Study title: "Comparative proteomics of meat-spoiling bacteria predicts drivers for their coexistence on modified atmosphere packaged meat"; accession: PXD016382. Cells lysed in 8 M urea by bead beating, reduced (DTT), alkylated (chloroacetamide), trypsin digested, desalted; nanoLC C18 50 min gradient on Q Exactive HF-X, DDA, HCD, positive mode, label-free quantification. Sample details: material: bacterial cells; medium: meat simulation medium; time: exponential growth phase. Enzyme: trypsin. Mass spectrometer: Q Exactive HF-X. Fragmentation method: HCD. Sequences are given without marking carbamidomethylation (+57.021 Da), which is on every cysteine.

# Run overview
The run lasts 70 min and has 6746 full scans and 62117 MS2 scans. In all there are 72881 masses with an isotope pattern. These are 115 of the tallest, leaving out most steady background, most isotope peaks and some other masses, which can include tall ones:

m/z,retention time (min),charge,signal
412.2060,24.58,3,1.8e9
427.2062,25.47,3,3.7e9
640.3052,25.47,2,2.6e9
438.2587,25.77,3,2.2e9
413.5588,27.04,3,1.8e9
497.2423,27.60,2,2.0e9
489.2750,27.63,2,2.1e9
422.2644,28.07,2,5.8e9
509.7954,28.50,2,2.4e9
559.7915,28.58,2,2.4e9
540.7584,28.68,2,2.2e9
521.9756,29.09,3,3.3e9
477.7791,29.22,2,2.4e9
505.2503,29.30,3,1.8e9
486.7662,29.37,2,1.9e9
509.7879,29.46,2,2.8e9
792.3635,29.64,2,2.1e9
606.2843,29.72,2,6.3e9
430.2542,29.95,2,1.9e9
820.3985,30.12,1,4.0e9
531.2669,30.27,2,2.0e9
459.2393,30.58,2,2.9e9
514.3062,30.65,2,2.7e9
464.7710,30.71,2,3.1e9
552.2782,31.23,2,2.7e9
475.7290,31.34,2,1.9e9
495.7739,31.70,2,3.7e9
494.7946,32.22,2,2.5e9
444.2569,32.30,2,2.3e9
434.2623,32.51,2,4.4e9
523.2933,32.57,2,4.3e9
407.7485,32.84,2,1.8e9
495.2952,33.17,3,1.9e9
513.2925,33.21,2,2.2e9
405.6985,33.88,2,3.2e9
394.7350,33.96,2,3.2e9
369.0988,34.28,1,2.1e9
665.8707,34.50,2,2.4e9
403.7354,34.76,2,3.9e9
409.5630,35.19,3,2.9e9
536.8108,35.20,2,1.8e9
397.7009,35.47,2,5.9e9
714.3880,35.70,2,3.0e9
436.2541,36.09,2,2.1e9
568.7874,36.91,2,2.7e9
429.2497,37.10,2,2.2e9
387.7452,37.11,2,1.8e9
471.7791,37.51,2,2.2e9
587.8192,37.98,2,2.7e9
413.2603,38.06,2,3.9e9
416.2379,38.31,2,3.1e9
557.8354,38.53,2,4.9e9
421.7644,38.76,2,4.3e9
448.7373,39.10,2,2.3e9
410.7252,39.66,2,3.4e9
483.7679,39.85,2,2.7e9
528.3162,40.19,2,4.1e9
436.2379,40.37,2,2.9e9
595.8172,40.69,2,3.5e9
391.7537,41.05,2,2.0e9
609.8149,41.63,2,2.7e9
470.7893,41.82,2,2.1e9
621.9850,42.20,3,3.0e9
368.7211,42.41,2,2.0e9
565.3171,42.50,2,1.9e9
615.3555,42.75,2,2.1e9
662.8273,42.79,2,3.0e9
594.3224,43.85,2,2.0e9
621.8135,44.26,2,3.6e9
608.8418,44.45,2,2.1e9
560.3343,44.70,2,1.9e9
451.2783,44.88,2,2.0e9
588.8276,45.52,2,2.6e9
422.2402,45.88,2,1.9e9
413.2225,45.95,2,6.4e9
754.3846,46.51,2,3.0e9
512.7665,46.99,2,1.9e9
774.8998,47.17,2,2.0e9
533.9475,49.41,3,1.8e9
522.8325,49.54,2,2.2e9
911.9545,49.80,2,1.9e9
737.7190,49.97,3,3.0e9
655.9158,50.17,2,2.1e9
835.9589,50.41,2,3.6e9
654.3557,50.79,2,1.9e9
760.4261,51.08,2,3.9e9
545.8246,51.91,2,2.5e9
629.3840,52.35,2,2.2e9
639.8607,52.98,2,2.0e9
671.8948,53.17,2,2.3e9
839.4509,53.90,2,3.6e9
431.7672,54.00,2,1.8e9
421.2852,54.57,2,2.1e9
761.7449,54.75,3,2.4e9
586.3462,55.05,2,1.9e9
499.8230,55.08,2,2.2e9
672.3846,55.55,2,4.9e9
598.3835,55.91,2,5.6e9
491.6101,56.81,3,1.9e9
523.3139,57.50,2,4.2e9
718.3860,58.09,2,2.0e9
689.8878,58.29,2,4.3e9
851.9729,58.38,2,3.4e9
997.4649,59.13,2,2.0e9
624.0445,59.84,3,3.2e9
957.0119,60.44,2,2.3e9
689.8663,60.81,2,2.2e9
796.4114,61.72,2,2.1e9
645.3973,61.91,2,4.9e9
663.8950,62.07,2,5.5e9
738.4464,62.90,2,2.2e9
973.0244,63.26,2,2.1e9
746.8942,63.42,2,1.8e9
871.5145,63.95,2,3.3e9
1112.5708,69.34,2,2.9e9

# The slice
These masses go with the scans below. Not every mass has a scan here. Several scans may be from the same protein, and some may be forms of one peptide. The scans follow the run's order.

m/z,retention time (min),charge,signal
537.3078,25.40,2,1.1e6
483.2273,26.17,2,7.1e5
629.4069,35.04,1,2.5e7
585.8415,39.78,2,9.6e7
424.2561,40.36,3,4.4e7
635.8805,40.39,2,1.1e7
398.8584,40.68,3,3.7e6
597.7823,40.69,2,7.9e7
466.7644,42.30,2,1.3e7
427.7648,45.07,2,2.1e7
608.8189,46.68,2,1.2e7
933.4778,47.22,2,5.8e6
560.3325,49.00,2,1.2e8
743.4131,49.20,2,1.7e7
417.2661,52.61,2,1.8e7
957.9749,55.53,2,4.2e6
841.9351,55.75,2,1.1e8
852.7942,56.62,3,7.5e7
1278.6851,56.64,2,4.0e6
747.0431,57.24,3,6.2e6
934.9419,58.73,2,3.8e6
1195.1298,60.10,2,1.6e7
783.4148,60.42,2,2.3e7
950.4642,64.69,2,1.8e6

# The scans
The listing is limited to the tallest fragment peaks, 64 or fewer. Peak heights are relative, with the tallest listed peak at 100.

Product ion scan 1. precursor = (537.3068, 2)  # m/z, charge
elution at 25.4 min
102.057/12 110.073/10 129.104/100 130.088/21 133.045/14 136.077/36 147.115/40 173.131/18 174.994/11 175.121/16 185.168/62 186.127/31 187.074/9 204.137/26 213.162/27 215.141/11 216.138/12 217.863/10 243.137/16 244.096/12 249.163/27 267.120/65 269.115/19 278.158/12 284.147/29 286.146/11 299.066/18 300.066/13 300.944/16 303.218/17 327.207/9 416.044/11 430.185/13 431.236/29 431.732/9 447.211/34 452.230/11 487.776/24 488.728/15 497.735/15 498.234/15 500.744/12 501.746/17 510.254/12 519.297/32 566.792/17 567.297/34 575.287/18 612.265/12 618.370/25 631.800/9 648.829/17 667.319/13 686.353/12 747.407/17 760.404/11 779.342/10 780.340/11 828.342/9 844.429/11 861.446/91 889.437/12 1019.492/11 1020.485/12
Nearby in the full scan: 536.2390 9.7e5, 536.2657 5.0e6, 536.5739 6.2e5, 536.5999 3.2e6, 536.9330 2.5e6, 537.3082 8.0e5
Explained peaks:
y7	861.446
a2	185.168
y4	519.297
y7²⁺	431.236
b2	213.162
y5	618.370
y8²⁺	487.776
y6	747.407
y2	303.218
y1	175.121
immonium E	102.057
y7-NH3	844.429
b3	327.207
Match: VLNEVSEKR (99%)
Source protein: Transcription-repair-coupling factor (mfd, A0AAW8R9C1)

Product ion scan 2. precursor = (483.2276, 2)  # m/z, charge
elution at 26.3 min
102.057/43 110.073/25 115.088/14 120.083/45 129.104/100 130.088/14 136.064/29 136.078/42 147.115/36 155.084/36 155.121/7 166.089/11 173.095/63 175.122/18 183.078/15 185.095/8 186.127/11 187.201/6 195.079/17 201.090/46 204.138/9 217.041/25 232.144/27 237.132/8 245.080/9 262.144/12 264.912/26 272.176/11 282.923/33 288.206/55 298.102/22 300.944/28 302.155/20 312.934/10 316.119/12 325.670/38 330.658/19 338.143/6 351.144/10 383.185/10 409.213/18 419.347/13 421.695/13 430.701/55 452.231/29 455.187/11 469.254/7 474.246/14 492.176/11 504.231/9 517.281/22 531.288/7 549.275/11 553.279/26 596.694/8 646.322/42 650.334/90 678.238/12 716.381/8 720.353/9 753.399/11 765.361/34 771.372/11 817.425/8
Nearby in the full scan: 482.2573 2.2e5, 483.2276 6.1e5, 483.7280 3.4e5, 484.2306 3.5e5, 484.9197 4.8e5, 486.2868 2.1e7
Explained peaks:
y6	650.334
a2	173.095
b2	201.090
immonium E	102.057
immonium Y	136.078
y6²⁺	325.670
y7	765.361
y4	452.231
y2	232.144
y5	553.279
y1	175.122
b2-H2O	183.078
b3	316.119
y7²⁺	383.185
Match: AEDPTGYGR (99%)
Source protein: Bifunctional protein GlmU (glmU, A0AAW8R9D3)

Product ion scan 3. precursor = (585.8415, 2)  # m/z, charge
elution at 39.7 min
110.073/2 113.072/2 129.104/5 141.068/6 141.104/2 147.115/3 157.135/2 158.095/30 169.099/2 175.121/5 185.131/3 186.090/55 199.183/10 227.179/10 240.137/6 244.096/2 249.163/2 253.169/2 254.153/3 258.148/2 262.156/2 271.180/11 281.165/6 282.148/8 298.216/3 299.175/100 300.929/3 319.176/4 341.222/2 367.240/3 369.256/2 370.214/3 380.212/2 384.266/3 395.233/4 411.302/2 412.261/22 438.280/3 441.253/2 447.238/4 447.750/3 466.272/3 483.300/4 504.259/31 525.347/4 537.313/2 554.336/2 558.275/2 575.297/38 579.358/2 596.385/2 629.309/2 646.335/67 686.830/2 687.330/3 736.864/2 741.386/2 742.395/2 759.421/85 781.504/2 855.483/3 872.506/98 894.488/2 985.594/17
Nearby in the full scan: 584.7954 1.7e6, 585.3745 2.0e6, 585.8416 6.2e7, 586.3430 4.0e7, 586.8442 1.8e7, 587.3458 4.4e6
Explained peaks:
b3	299.175
y9	872.506
y8	759.421
y7	646.335
b2	186.090
y6	575.297
y5	504.259
a2	158.095
b4	412.261
y10	985.594
a3	271.180
int II-CO	199.183
int II	227.179
b3-NH3	282.148
b3-H2O	281.165
y1	175.121
y3	319.176
y4	447.238
b4-NH3	395.233
b5	525.347
int AI	185.131
int AII	298.216
a4	384.266
y9-NH3	855.483
y8-NH3	742.395
y7-NH3	629.309
b6	596.385
int ILAA	369.256
y8²⁺	380.212
y6-NH3	558.275
b6-NH3	579.358
int AIIL	411.302
y2	262.156
int AI-CO	157.135
Match: NAIILAAGQGSR (99%)
Source protein: Bifunctional protein GlmU (glmU, A0AAW8R9D3)

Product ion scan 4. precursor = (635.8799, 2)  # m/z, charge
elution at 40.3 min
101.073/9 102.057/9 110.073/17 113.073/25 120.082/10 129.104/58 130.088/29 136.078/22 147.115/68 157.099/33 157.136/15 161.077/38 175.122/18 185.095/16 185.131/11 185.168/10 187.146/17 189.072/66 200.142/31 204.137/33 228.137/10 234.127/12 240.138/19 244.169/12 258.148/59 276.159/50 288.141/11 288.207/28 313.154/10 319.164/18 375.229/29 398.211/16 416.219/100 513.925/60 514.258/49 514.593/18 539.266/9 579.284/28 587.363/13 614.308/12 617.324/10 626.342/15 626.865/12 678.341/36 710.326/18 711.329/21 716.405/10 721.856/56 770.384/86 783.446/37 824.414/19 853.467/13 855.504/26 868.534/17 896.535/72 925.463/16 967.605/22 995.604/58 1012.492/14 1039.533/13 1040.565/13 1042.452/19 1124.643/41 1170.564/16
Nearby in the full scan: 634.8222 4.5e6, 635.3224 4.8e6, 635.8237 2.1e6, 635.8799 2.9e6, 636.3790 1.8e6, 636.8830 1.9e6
Explained peaks:
b8	896.535
y1	147.115
y2-H2O	258.148
b9	995.604
y1-H2O	129.104
y2	276.159
b10	1124.643
b7	783.446
y3	375.229
y1-NH3	130.088
a9	967.605
a8	868.534
a2	185.168
immonium E	102.057
Match: VIRDELGIVEK (90%)
Source protein: Bifunctional protein GlmU (glmU, A0AAW8R9D3)

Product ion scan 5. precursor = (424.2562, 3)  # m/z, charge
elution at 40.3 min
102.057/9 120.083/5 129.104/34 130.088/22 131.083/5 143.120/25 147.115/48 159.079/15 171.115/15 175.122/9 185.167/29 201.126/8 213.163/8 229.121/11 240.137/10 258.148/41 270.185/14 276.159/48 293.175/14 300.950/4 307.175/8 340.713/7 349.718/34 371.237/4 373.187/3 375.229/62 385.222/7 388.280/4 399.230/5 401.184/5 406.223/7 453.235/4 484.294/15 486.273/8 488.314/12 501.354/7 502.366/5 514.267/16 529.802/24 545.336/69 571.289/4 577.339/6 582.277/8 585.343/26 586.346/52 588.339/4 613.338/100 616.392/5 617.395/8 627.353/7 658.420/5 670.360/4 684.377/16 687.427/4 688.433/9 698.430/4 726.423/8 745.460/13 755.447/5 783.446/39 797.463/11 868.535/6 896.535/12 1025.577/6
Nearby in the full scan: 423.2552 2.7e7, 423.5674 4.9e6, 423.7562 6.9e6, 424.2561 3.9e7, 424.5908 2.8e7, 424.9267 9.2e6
Same neutral mass as scan 4, at another charge and at about the same time. Shared peaks include that scan's b7, b8, y1, y2 and y3.
Explained peaks:
b5	613.338
y5	545.336
y3	375.229
y10²⁺	586.346
y1	147.115
y2	276.159
y2-H2O	258.148
b7	783.446
y1-H2O	129.104
a2	185.167
a5	585.343
int LG-CO	143.120
y9²⁺	529.802
y1-NH3	130.088
int IRDE	514.267
int LG	171.115
b4	484.294
int GIV	270.185
y4	488.314
b8	896.535
int VE	229.121
immonium E	102.057
b2	213.163
int VE-CO	201.126
b5²⁺	307.175
b6	726.423
int IRD	385.222
a8	868.535
y10-H2O²⁺	577.339
a7	755.447
int RDE	401.184
y6	658.420
int GIVE	399.230
a6	698.430
Match: VIRDELGIVEK (99%)
Source protein: Bifunctional protein GlmU (glmU, A0AAW8R9D3)

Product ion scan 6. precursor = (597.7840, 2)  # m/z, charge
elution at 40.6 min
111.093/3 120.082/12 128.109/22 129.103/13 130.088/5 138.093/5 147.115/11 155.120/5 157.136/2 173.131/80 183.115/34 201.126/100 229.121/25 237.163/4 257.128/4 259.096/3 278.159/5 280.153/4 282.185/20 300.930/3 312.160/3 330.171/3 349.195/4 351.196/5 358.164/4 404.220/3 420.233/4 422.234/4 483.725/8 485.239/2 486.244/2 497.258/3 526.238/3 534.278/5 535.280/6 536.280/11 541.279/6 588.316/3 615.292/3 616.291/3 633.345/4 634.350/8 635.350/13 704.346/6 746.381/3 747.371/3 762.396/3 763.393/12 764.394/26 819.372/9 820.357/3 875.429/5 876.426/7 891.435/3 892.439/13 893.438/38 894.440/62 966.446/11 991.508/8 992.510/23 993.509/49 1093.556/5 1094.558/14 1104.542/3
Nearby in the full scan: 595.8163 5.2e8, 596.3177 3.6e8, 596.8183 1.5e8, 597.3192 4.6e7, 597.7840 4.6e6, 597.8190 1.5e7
Explained peaks:
a2	201.126
b2	229.121
y1-H2O	129.103
immonium F	120.082
y7	966.446
y1	147.115
y6	819.372
y7²⁺	483.725
y5	704.346
y4	541.279
y1-NH3	130.088
y3	404.220
Match: DLFDYHQEK (99%)
Source protein: Bifunctional protein GlmU (glmU, A0AAW8R9D3)

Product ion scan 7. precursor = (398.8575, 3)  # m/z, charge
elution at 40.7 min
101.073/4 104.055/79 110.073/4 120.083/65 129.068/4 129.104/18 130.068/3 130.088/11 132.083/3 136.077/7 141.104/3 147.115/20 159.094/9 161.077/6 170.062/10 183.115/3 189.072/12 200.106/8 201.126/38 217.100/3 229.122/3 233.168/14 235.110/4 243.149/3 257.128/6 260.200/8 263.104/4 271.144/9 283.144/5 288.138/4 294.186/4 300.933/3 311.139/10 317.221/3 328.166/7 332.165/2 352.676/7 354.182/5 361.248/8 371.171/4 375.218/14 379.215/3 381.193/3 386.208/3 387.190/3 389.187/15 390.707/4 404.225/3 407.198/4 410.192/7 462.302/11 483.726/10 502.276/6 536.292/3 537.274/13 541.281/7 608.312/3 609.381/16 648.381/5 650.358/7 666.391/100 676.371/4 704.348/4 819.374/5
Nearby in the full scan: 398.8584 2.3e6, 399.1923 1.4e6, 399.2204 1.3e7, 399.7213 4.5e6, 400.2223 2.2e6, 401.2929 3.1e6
Same neutral mass as scan 6, in a different charge state and at about the same time. The peaks in common include that scan's b2, y1, y4, y5, y6 and y7²⁺.
Explained peaks:
immonium F	120.083
a2	201.126
y1	147.115
y1-H2O	129.104
y1-NH3	130.088
y7²⁺	483.726
y4²⁺	271.144
y5²⁺	352.676
y6²⁺	410.192
y4	541.281
immonium Y	136.077
y6	819.374
y5	704.348
immonium Q	101.073
immonium H	110.073
y3-NH3	387.190
y2-NH3²⁺	130.068
y3-H2O	386.208
b2	229.122
Match: DLFDYHQEK (99%)
Source protein: Bifunctional protein GlmU (glmU, A0AAW8R9D3)

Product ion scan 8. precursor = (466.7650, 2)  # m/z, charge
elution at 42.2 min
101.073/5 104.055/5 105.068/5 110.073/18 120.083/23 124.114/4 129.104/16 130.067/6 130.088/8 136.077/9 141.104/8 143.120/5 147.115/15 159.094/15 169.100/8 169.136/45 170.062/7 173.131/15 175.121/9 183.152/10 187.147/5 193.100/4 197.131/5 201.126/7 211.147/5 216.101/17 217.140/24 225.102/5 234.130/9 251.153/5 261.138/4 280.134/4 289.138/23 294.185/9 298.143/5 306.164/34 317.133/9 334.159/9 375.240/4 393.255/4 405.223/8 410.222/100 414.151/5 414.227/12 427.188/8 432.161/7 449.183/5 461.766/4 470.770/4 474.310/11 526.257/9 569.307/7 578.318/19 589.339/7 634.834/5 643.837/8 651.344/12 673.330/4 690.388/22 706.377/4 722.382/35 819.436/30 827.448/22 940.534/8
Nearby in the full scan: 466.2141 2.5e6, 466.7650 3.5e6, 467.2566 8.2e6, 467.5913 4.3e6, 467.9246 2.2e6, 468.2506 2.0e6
Explained peaks:
y7²⁺	410.222
y6	722.382
y7	819.436
immonium F	120.083
y1-H2O	129.104
y1	147.115
y5	651.344
a2	183.152
int PAEEV	526.257
y2	294.185
int PAEE	427.188
y1-NH3	130.088
b2	211.147
int PAE	298.143
y3	393.255
int PAE-H2O	280.134
int PAEEVF	673.330
Match: LPAEEVFK (99%)
Source protein: Transcription-repair-coupling factor (mfd, A0AAW8R9C1)
Probable co-eluting peptide: LMSQLHTDVSLR/3 at m/z 467.26, with y1 175.121, y3 375.240, y4 474.310, y5 589.339, y6 690.388, y7 827.448, y8 940.534

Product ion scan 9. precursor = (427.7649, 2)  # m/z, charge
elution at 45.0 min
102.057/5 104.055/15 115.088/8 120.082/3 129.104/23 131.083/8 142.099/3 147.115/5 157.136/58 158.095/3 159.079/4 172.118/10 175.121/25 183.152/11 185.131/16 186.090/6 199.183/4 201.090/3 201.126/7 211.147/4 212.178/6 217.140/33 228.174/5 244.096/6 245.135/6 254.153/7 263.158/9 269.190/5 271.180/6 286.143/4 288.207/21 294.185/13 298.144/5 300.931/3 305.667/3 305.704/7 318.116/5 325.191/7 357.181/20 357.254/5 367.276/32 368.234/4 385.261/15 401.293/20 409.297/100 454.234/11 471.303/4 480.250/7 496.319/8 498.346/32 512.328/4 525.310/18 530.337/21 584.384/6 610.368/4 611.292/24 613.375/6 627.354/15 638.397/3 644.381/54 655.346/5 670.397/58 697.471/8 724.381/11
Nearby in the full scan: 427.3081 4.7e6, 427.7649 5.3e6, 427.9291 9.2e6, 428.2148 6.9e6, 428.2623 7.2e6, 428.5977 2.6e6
Explained peaks:
a2	157.136
y6	670.397
y4	498.346
y1	175.121
y2	288.207
b4	357.181
b2	185.131
y3	385.261
y2-NH3	271.180
y5	613.375
y3-NH3	368.234
int LGD	286.143
y1-NH3	158.095
Match: ALGDIPLR (99%)
Source protein: Transcription-repair-coupling factor (mfd, A0AAW8R9C1)
Probable co-eluting peptide: VKAEPINELLR/3 at m/z 427.93, with b2 228.174, y3 401.293, b5 525.310, y4 530.337, b6 638.397, y5 644.381

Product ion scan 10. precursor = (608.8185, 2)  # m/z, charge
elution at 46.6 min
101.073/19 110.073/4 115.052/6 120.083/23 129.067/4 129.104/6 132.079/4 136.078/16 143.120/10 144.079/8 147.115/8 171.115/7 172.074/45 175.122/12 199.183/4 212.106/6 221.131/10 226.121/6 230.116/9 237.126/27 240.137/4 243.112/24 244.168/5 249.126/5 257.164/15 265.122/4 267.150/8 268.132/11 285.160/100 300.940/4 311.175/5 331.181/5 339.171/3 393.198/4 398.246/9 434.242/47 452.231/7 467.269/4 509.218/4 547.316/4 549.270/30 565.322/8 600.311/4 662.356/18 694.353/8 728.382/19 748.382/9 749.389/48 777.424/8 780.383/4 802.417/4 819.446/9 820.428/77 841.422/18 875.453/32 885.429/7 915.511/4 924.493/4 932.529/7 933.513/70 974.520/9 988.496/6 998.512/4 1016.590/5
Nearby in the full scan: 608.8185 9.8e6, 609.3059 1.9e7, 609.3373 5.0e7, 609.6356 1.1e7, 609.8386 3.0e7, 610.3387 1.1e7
Explained peaks:
y6	875.453
b3	243.112
immonium F	120.083
y5	728.382
immonium Q	101.073
immonium Y	136.078
y1	175.122
y7	974.520
b7-NH3	748.382
y4	565.322
y3	452.231
b2	115.052
Match: GGQVFYLYNR (99%)
Source protein: Transcription-repair-coupling factor (mfd, A0AAW8R9C1)
Probable co-eluting peptide: NGLLASLNSTAR/2 at m/z 608.84, with b2 172.074, b3 285.160, b4 398.246, y4 434.242, y8 819.446, y9 932.529

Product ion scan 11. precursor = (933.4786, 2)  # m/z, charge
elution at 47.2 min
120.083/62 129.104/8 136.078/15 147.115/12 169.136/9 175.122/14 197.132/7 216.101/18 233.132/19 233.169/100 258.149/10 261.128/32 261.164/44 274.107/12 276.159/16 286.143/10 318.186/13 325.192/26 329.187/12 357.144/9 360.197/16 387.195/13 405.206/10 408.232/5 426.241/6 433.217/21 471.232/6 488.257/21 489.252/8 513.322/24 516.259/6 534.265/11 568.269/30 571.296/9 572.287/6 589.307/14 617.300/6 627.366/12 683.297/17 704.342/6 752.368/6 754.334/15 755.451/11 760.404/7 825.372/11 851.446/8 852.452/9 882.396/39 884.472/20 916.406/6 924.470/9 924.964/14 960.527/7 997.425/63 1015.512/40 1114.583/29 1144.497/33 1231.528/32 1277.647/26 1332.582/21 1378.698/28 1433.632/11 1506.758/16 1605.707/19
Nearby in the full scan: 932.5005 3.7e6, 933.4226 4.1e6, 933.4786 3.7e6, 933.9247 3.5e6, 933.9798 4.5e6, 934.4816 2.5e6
Explained peaks:
y9	1015.512
b2	261.128
y10	1114.583
y12	1378.698
int PVQ	325.192
y11	1277.647
y5	513.322
b4	488.257
y8	884.472
a2	233.132
b3	360.197
y13	1506.758
immonium Y	136.078
parent-NH3²⁺	924.964
y1	175.122
b5	589.307
int VQT	329.187
y6	627.366
b5-H2O	571.296
parent-H2O²⁺	924.470
b7+i	852.452
b7	851.446
b6	752.368
int PVQT	426.241
b4-NH3	471.232
Match: YPVQTYVMEQNPGAIR (99%)
Source protein: Transcription-repair-coupling factor (mfd, A0AAW8R9C1)

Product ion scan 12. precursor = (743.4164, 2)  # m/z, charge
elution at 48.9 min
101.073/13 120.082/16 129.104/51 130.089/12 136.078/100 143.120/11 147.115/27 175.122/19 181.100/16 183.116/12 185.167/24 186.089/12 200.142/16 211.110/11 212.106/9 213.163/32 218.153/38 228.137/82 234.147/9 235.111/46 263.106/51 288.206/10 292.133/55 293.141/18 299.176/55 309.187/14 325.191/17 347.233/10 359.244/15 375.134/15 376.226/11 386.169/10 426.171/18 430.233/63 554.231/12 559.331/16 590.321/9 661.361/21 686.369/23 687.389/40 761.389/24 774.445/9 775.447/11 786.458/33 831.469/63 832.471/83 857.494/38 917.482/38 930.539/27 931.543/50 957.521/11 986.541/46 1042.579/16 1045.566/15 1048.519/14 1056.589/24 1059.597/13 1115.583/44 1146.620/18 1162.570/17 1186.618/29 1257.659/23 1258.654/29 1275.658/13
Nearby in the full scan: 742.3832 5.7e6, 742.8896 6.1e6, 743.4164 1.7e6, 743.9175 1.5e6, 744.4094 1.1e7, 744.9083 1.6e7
Explained peaks:
y4	430.233
y1-H2O	129.104
y2	218.153
y11	1258.654
y1	147.115
b9	1056.589
b3-H2O	325.191
y2-H2O	200.142
immonium Q	101.073
y1-NH3	130.089
b8	957.521
Match: KVDELQMLVPDAK (90%)
Source protein: Transcription-repair-coupling factor (mfd, A0AAW8R9C1)
Probable co-eluting peptide: LNAAEEAVQEAAIR/2 at m/z 742.90, with y1 175.122, b2 228.137, y2 288.206, b3 299.176, y3 359.244, y5 559.331, y6 687.389, y7 786.458, y8 857.494, y9 986.541, y10 1115.583, y11 1186.618, y12 1257.659

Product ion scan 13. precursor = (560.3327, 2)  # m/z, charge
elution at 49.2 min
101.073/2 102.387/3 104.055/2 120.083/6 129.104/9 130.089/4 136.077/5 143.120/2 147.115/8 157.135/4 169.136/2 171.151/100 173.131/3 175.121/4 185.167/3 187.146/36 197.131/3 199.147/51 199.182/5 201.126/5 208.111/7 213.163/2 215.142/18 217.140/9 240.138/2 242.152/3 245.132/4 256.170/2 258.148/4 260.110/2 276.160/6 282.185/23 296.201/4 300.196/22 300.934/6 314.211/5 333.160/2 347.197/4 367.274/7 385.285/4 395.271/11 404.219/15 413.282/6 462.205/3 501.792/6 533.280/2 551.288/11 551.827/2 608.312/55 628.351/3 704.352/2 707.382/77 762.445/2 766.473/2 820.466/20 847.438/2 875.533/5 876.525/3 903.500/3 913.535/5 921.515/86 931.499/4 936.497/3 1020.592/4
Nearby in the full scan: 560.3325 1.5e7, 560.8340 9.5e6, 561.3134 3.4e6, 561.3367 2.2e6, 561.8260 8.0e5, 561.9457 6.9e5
Explained peaks:
a2	171.151
y9	921.515
y7	707.382
y6	608.312
b2	199.147
int TI-CO	187.146
b3-H2O	282.185
b3	300.196
y8	820.466
int TI	215.142
y4	404.219
y5	551.288
b4-H2O	395.271
y1-H2O	129.104
y1	147.115
immonium F	120.083
y10-H2O²⁺	501.792
b4	413.282
y2	276.160
int VT	201.126
int VTI	314.211
y1-NH3	130.089
y10	1020.592
int VTI-H2O	296.201
y3	347.197
a4	385.285
y2-H2O	258.148
y9-H2O	903.500
int TI-H2O	197.131
int IV-CO	185.167
int VT-CO	173.131
y5-H2O	533.280
int IV	213.163
int GFGA	333.160
Match: VVTIVGFGAEK (99%)
Source protein: Bifunctional protein GlmU (glmU, A0AAW8R9D3)

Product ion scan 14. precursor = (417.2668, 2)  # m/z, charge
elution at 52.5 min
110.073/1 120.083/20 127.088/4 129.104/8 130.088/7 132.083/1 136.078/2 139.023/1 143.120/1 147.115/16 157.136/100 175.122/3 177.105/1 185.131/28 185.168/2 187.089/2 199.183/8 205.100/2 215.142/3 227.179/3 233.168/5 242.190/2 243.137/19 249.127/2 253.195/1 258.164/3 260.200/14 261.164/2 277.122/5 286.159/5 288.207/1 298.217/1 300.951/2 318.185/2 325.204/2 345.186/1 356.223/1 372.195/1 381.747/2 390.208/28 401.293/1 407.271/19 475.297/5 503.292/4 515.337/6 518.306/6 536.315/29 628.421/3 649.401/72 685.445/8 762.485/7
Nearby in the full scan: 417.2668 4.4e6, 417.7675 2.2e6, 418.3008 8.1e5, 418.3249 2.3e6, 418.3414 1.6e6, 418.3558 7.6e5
Explained peaks:
a2	157.136
y5	649.401
y4	536.315
int IEF	390.208
b2	185.131
immonium F	120.083
y3	407.271
int IE	243.137
y1	147.115
y2	260.200
int LI-CO	199.183
y1-H2O	129.104
y1-NH3	130.088
y6	762.485
y4-H2O	518.306
int EF	277.122
int FI-CO	233.168
int LIEF	503.292
int IE-CO	215.142
int LI	227.179
y5²⁺	325.204
int FI	261.164
y2-H2O	242.190
int EF-CO	249.127
y6²⁺	381.747
int LIE	356.223
b3	298.217
int IEF-H2O	372.195
Match: ALIEFIK (99%)
Source protein: Transcription-repair-coupling factor (mfd, A0AAW8R9C1)

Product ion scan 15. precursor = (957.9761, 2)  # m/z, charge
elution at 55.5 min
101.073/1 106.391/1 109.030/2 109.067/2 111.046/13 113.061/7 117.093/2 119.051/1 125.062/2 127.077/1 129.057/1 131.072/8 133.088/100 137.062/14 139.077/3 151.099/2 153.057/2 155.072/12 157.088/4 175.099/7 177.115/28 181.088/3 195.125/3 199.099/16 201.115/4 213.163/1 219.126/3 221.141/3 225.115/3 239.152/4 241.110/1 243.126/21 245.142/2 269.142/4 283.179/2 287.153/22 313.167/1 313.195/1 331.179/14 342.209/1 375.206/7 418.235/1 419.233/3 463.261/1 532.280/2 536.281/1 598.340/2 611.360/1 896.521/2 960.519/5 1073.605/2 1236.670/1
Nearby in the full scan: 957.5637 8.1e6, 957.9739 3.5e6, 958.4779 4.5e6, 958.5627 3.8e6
Explained peaks:
y8	960.519
y9	1073.605
y10	1236.670
y4	536.281
Match: NSQGEYYLPDVIEIM[+15.9949]K (90%)
Source protein: Bifunctional protein GlmU (glmU, A0AAW8R9D3)

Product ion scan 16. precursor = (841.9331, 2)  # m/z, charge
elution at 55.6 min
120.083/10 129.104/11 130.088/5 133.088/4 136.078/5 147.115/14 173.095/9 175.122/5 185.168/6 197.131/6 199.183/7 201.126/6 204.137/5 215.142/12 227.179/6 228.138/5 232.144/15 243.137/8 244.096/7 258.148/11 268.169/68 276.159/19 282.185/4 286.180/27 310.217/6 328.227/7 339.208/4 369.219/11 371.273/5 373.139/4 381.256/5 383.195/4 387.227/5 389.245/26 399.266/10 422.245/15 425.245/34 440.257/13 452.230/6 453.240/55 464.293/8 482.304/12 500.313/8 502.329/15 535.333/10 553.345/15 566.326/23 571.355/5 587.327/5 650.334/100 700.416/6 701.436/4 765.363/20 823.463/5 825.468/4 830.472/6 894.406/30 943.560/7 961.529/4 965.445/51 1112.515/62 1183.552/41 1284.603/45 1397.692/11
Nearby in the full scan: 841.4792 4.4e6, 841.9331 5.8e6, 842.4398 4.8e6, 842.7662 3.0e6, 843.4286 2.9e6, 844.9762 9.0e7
Compared with scan 2, this peptide measures about 717.41 Da heavier. The peaks in common include scan 2's y1, y2, y4, y6 and y7.
Explained peaks:
y6	650.334
b3-H2O	268.169
y10	1112.515
y9	965.445
y12	1284.603
y11	1183.552
y8	894.406
b3	286.180
y7	765.363
b6-H2O	553.345
y2	232.144
b5-H2O	482.304
int TI	215.142
y13	1397.692
immonium F	120.083
b4	399.266
b2	173.095
b5	500.313
int IL-CO	199.183
int TIL	328.227
int TI-H2O	197.131
int IL	227.179
int TIL-H2O	310.217
b7-H2O	700.416
y4	452.230
a4	371.273
y1	175.122
b4-H2O	381.256
b6	571.355
immonium Y	136.078
Match: ATILTAFAEDPTGYGR (99%)
Source protein: Bifunctional protein GlmU (glmU, A0AAW8R9D3)

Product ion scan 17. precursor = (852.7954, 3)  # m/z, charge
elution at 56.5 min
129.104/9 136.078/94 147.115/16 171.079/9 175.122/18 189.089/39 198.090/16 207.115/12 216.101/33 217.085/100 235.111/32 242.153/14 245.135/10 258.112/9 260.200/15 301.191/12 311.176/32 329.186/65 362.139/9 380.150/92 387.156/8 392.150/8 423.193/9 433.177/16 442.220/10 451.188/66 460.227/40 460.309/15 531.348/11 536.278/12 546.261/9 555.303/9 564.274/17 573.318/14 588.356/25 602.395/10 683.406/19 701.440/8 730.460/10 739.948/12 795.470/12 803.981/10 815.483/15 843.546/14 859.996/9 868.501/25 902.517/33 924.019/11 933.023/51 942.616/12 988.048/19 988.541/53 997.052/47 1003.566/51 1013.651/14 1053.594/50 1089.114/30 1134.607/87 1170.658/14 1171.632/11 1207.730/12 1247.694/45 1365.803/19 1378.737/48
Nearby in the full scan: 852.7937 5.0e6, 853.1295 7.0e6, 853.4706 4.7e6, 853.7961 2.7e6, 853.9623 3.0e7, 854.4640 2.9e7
Explained peaks:
b2	217.085
immonium Y	136.078
b3	380.150
b4	451.188
int LGTG	329.186
y19-NH3²⁺	988.541
y18²⁺	933.023
y20²⁺	1053.594
y19²⁺	997.052
a2	189.089
int GTG	216.101
int YA	235.111
y21²⁺	1089.114
y17²⁺	868.501
y14²⁺	683.406
y14	1365.803
y19-H2O²⁺	988.048
b5	564.274
y1	147.115
b4-H2O	433.177
int GTG-H2O	198.090
y2	260.200
int LQ	242.153
y8	843.546
y10	1013.651
y22²⁺	1170.658
int YA-CO	207.115
y15²⁺	739.948
a5	536.278
y9	942.616
y12	1207.730
y16-NH3²⁺	795.470
y18-H2O²⁺	924.019
y6	602.395
y16²⁺	803.981
y7	730.460
y1-H2O	129.104
int QE	258.112
a4	423.193
b3-H2O	362.139
b5-H2O	546.261
int QEE	387.156
Match: SEYALQEEQLGTGHAVLQAASLLK (99%)
Source protein: Bifunctional protein GlmU (glmU, A0AAW8R9D3)

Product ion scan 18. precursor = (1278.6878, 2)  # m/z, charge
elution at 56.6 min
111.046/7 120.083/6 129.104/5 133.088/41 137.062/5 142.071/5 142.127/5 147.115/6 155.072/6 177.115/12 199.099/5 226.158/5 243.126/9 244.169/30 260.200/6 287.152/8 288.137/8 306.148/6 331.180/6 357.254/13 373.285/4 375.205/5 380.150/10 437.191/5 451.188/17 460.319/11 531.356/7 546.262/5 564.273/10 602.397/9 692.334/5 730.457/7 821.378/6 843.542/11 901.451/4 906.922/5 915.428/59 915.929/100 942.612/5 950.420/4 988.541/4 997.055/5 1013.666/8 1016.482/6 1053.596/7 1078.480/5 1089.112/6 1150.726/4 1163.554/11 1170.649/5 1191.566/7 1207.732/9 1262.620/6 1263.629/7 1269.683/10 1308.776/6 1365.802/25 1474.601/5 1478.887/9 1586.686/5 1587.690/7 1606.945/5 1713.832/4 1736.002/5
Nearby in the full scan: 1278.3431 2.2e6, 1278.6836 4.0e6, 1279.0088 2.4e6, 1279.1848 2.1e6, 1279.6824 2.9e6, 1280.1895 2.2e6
Same neutral mass as scan 17, at another charge and at about the same time. Shared peaks include scan 17's y8, y9, y12, y14, y19²⁺, y20²⁺, y21²⁺ and y22²⁺.
Explained peaks:
y14	1365.802
b4	451.188
y8	843.542
y4	460.319
parent-H2O²⁺	1269.683
b3	380.150
b5	564.273
y12	1207.732
y6	602.397
y15	1478.887
y5	531.356
y20²⁺	1053.596
b10	1191.566
y7	730.457
b7	821.378
y2	260.200
y1	147.115
y21²⁺	1089.112
y13	1308.776
b9	1078.480
y9	942.612
y19²⁺	997.055
y1-H2O	129.104
b6	692.334
y22²⁺	1170.649
b5-H2O	546.262
y16	1606.945
y17	1736.002
b16	1713.832
b8	950.420
y3	373.285
y19-NH3²⁺	988.541
Match: SEYALQEEQLGTGHAVLQAASLLK (99%)
Source protein: Bifunctional protein GlmU (glmU, A0AAW8R9D3)

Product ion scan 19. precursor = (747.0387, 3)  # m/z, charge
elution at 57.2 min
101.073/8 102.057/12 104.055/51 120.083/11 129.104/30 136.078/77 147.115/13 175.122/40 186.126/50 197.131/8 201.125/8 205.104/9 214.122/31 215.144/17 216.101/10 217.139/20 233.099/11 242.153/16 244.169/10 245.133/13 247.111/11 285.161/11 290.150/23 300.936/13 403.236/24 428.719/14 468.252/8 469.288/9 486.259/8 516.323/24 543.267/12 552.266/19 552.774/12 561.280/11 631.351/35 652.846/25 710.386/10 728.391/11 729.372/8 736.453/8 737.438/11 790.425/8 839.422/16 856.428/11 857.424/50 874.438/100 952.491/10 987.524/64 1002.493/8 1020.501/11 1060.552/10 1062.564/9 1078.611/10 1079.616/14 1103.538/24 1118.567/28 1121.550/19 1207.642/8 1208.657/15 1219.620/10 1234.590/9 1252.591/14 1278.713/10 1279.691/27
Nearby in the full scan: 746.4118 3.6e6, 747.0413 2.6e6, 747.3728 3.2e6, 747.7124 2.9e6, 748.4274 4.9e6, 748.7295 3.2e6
Explained peaks:
y7	874.438
immonium Y	136.078
y8	987.524
immonium M	104.055
y1	175.122
y5	631.351
y9	1118.567
y4	516.323
y3	403.236
b9-H2O	1103.538
y2	290.150
int ML-CO	217.139
b9	1121.550
a2	215.144
int LQ	242.153
b7-H2O	839.422
y7-H2O²⁺	428.719
b10	1252.591
int ML	245.133
a1	102.057
b6	728.391
b9²⁺	561.280
y7-H2O	856.428
b8	1020.501
int TM	233.099
y10	1219.620
b6-H2O	710.386
b10-H2O	1234.590
int TM-CO	205.104
b4	486.259
b4-H2O	468.252
b8-H2O	1002.493
immonium Q	101.073
Match: ELKDLEEYTMLQDDLIDR (99%)
Source protein: Transcription-repair-coupling factor (mfd, A0AAW8R9C1)

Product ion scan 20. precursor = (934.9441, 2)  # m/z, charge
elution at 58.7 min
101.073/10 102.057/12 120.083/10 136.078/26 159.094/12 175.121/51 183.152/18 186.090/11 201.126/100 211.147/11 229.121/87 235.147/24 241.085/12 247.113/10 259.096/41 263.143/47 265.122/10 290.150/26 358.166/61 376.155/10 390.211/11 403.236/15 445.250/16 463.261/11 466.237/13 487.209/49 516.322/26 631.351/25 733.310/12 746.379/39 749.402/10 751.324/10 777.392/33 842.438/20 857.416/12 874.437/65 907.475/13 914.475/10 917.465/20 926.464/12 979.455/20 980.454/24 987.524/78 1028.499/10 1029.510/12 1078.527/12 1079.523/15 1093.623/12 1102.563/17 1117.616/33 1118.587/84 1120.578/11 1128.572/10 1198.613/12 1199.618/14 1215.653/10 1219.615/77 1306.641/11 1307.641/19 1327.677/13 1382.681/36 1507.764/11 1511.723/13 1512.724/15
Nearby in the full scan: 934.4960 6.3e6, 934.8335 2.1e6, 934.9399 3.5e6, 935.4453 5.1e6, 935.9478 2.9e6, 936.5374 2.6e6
Relative to scan 19, this peptide measures about 370.22 Da lighter. Shared peaks include scan 19's y1, y2, y3, y4, y5, y7, y8 and y10. Shifted by that mass: that scan's b6 to 358.166 (b3 here), b9 to 751.324 (b6 here).
Explained peaks:
a2	201.126
b2	229.121
y8	987.524
y10	1219.615
y7	874.437
b3	358.166
y1	175.121
b4	487.209
int EE	259.096
y6	746.379
y11	1382.681
y2	290.150
y4	516.322
immonium Y	136.078
y5	631.351
y3	403.236
y12+i	1512.724
y12	1511.723
b6-H2O	733.310
y7-NH3	857.416
int EE-H2O	241.085
immonium E	102.057
immonium Q	101.073
int YT-H2O	247.113
int YT	265.122
b6	751.324
Match: DLEEYTMLQDDLIDR (99%)
Source protein: Transcription-repair-coupling factor (mfd, A0AAW8R9C1)

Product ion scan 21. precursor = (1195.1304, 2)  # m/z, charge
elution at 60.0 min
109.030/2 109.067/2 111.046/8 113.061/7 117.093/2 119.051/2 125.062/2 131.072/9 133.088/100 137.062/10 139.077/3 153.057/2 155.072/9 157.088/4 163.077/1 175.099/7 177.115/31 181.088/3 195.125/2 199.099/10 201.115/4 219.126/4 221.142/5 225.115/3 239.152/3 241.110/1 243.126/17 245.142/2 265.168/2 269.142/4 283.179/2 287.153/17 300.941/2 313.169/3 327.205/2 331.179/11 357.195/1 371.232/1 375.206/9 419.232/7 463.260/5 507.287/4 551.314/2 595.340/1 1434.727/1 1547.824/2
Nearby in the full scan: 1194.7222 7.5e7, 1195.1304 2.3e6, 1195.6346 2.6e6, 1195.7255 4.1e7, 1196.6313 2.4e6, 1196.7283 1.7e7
Explained peaks:
y14	1547.824
y13	1434.727
Match: DQEGVTLVICGDTPLLTSETIK (30%); DQEGVTLVICGDTPLLTSETLK (30%)
Source protein: Bifunctional protein GlmU (glmU, A0AAW8R9D3), if the peptide is right

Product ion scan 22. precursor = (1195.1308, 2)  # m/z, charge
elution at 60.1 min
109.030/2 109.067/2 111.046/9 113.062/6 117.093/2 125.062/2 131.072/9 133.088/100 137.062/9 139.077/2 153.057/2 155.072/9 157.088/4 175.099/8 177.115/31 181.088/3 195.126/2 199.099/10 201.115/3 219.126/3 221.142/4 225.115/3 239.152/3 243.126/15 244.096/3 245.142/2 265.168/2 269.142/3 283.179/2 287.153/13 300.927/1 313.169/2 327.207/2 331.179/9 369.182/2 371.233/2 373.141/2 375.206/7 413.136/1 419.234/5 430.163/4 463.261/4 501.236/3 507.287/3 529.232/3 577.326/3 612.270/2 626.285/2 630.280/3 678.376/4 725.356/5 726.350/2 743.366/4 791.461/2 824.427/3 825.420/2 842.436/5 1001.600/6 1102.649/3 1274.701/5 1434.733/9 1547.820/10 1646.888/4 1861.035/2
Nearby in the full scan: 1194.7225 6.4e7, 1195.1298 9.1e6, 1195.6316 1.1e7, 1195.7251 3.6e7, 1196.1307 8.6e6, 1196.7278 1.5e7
Explained peaks:
y14	1547.820
y13	1434.733
y9	1001.600
y12	1274.701
b7-H2O	725.356
b8	842.436
y15	1646.888
b7	743.366
b4	430.163
y6	678.376
b5	529.232
b2	244.096
y5	577.326
b8-H2O	824.427
y10	1102.649
a5	501.236
b6	630.280
b6-H2O	612.270
int GVTL	371.233
b3	373.141
y7	791.461
y17	1861.035
b4-NH3	413.136
Match: DQEGVTLVICGDTPLLTSETIK (50%); DQEGVTLVICGDTPLLTSETLK (50%)
Source protein: Bifunctional protein GlmU (glmU, A0AAW8R9D3)

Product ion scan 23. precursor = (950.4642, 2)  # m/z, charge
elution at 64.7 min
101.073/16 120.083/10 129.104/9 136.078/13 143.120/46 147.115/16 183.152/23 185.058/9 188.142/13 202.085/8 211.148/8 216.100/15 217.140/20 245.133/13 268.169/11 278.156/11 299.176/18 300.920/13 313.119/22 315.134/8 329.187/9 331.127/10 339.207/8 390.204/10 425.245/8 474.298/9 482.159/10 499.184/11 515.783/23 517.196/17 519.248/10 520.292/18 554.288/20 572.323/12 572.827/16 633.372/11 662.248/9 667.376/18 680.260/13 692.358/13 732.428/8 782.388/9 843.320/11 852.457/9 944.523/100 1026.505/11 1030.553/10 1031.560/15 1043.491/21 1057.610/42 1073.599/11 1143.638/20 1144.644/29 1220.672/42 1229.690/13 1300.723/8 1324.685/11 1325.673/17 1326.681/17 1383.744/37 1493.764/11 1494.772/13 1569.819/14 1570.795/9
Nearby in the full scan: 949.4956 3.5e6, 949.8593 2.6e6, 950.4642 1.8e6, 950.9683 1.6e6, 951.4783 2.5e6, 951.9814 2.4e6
Explained peaks:
y8	944.523
y10	1220.672
y9	1057.610
y11	1383.744
int LP-CO	183.152
b3-H2O	313.119
int IM-CO	217.140
int PDVIE	554.288
int PDVIEI	667.376
b5	517.196
y1	147.115
immonium Q	101.073
int SQ	216.100
y13	1569.819
int IM	245.133
immonium Y	136.078
b6	680.260
y12-H2O	1494.772
b7	843.320
b5-H2O	499.184
y2	278.156
y5	633.372
b3	331.127
y1-H2O	129.104
b2-H2O	185.058
b6-H2O	662.248
int LP	211.148
int QGE	315.134
int LPDV	425.245
Match: N[+0.9840]SQGEYYLPDVIEIMK (90%); NSQ[+0.9840]GEYYLPDVIEIMK (10%)
Source protein: Bifunctional protein GlmU (glmU, A0AAW8R9D3)

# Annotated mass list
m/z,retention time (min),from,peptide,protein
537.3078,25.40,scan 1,VLNEVSEKR,mfd
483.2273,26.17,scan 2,AEDPTGYGR,glmU
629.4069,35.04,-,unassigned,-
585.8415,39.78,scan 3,NAIILAAGQGSR,glmU
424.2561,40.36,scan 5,VIRDELGIVEK,glmU
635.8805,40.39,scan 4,VIRDELGIVEK,glmU
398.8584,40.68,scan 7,DLFDYHQEK,glmU
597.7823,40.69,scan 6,DLFDYHQEK,glmU
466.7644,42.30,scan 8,LPAEEVFK,mfd
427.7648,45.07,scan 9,ALGDIPLR,mfd
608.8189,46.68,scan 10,GGQVFYLYNR,mfd
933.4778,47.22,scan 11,YPVQTYVMEQNPGAIR,mfd
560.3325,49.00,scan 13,VVTIVGFGAEK,glmU
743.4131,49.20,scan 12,KVDELQMLVPDAK,mfd
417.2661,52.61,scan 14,ALIEFIK,mfd
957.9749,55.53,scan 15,NSQGEYYLPDVIEIM[+15.9949]K,glmU
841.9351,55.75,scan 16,ATILTAFAEDPTGYGR,glmU
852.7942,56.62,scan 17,SEYALQEEQLGTGHAVLQAASLLK,glmU
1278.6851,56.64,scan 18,SEYALQEEQLGTGHAVLQAASLLK,glmU
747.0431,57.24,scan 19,ELKDLEEYTMLQDDLIDR,mfd
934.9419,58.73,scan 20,DLEEYTMLQDDLIDR,mfd
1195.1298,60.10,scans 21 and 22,DQEGVTLVICGDTPLLTSETIK (I or L uncertain),glmU
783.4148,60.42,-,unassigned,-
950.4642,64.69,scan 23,N[+0.9840]SQGEYYLPDVIEIMK (site uncertain),glmU

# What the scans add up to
- Scans 1, 8, 9, 10, 11, 12, 14, 19 and 20: 9 peptides of Transcription-repair-coupling factor (mfd, A0AAW8R9C1). These scans cover residues 805-820, 830-839, 846-858, 942-950, 1049-1066, 1090-1096 and 1114-1129 of its 1177 residues.
- Scans 2, 3, 4, 5, 6, 7, 13, 15, 16, 17, 18, 22 and 23: 9 peptides of Bifunctional protein GlmU (glmU, A0AAW8R9D3). These scans cover residues 5-16, 49-59, 68-122, 126-152 and 192-207 of its 455 residues. Scan 21 may belong here too.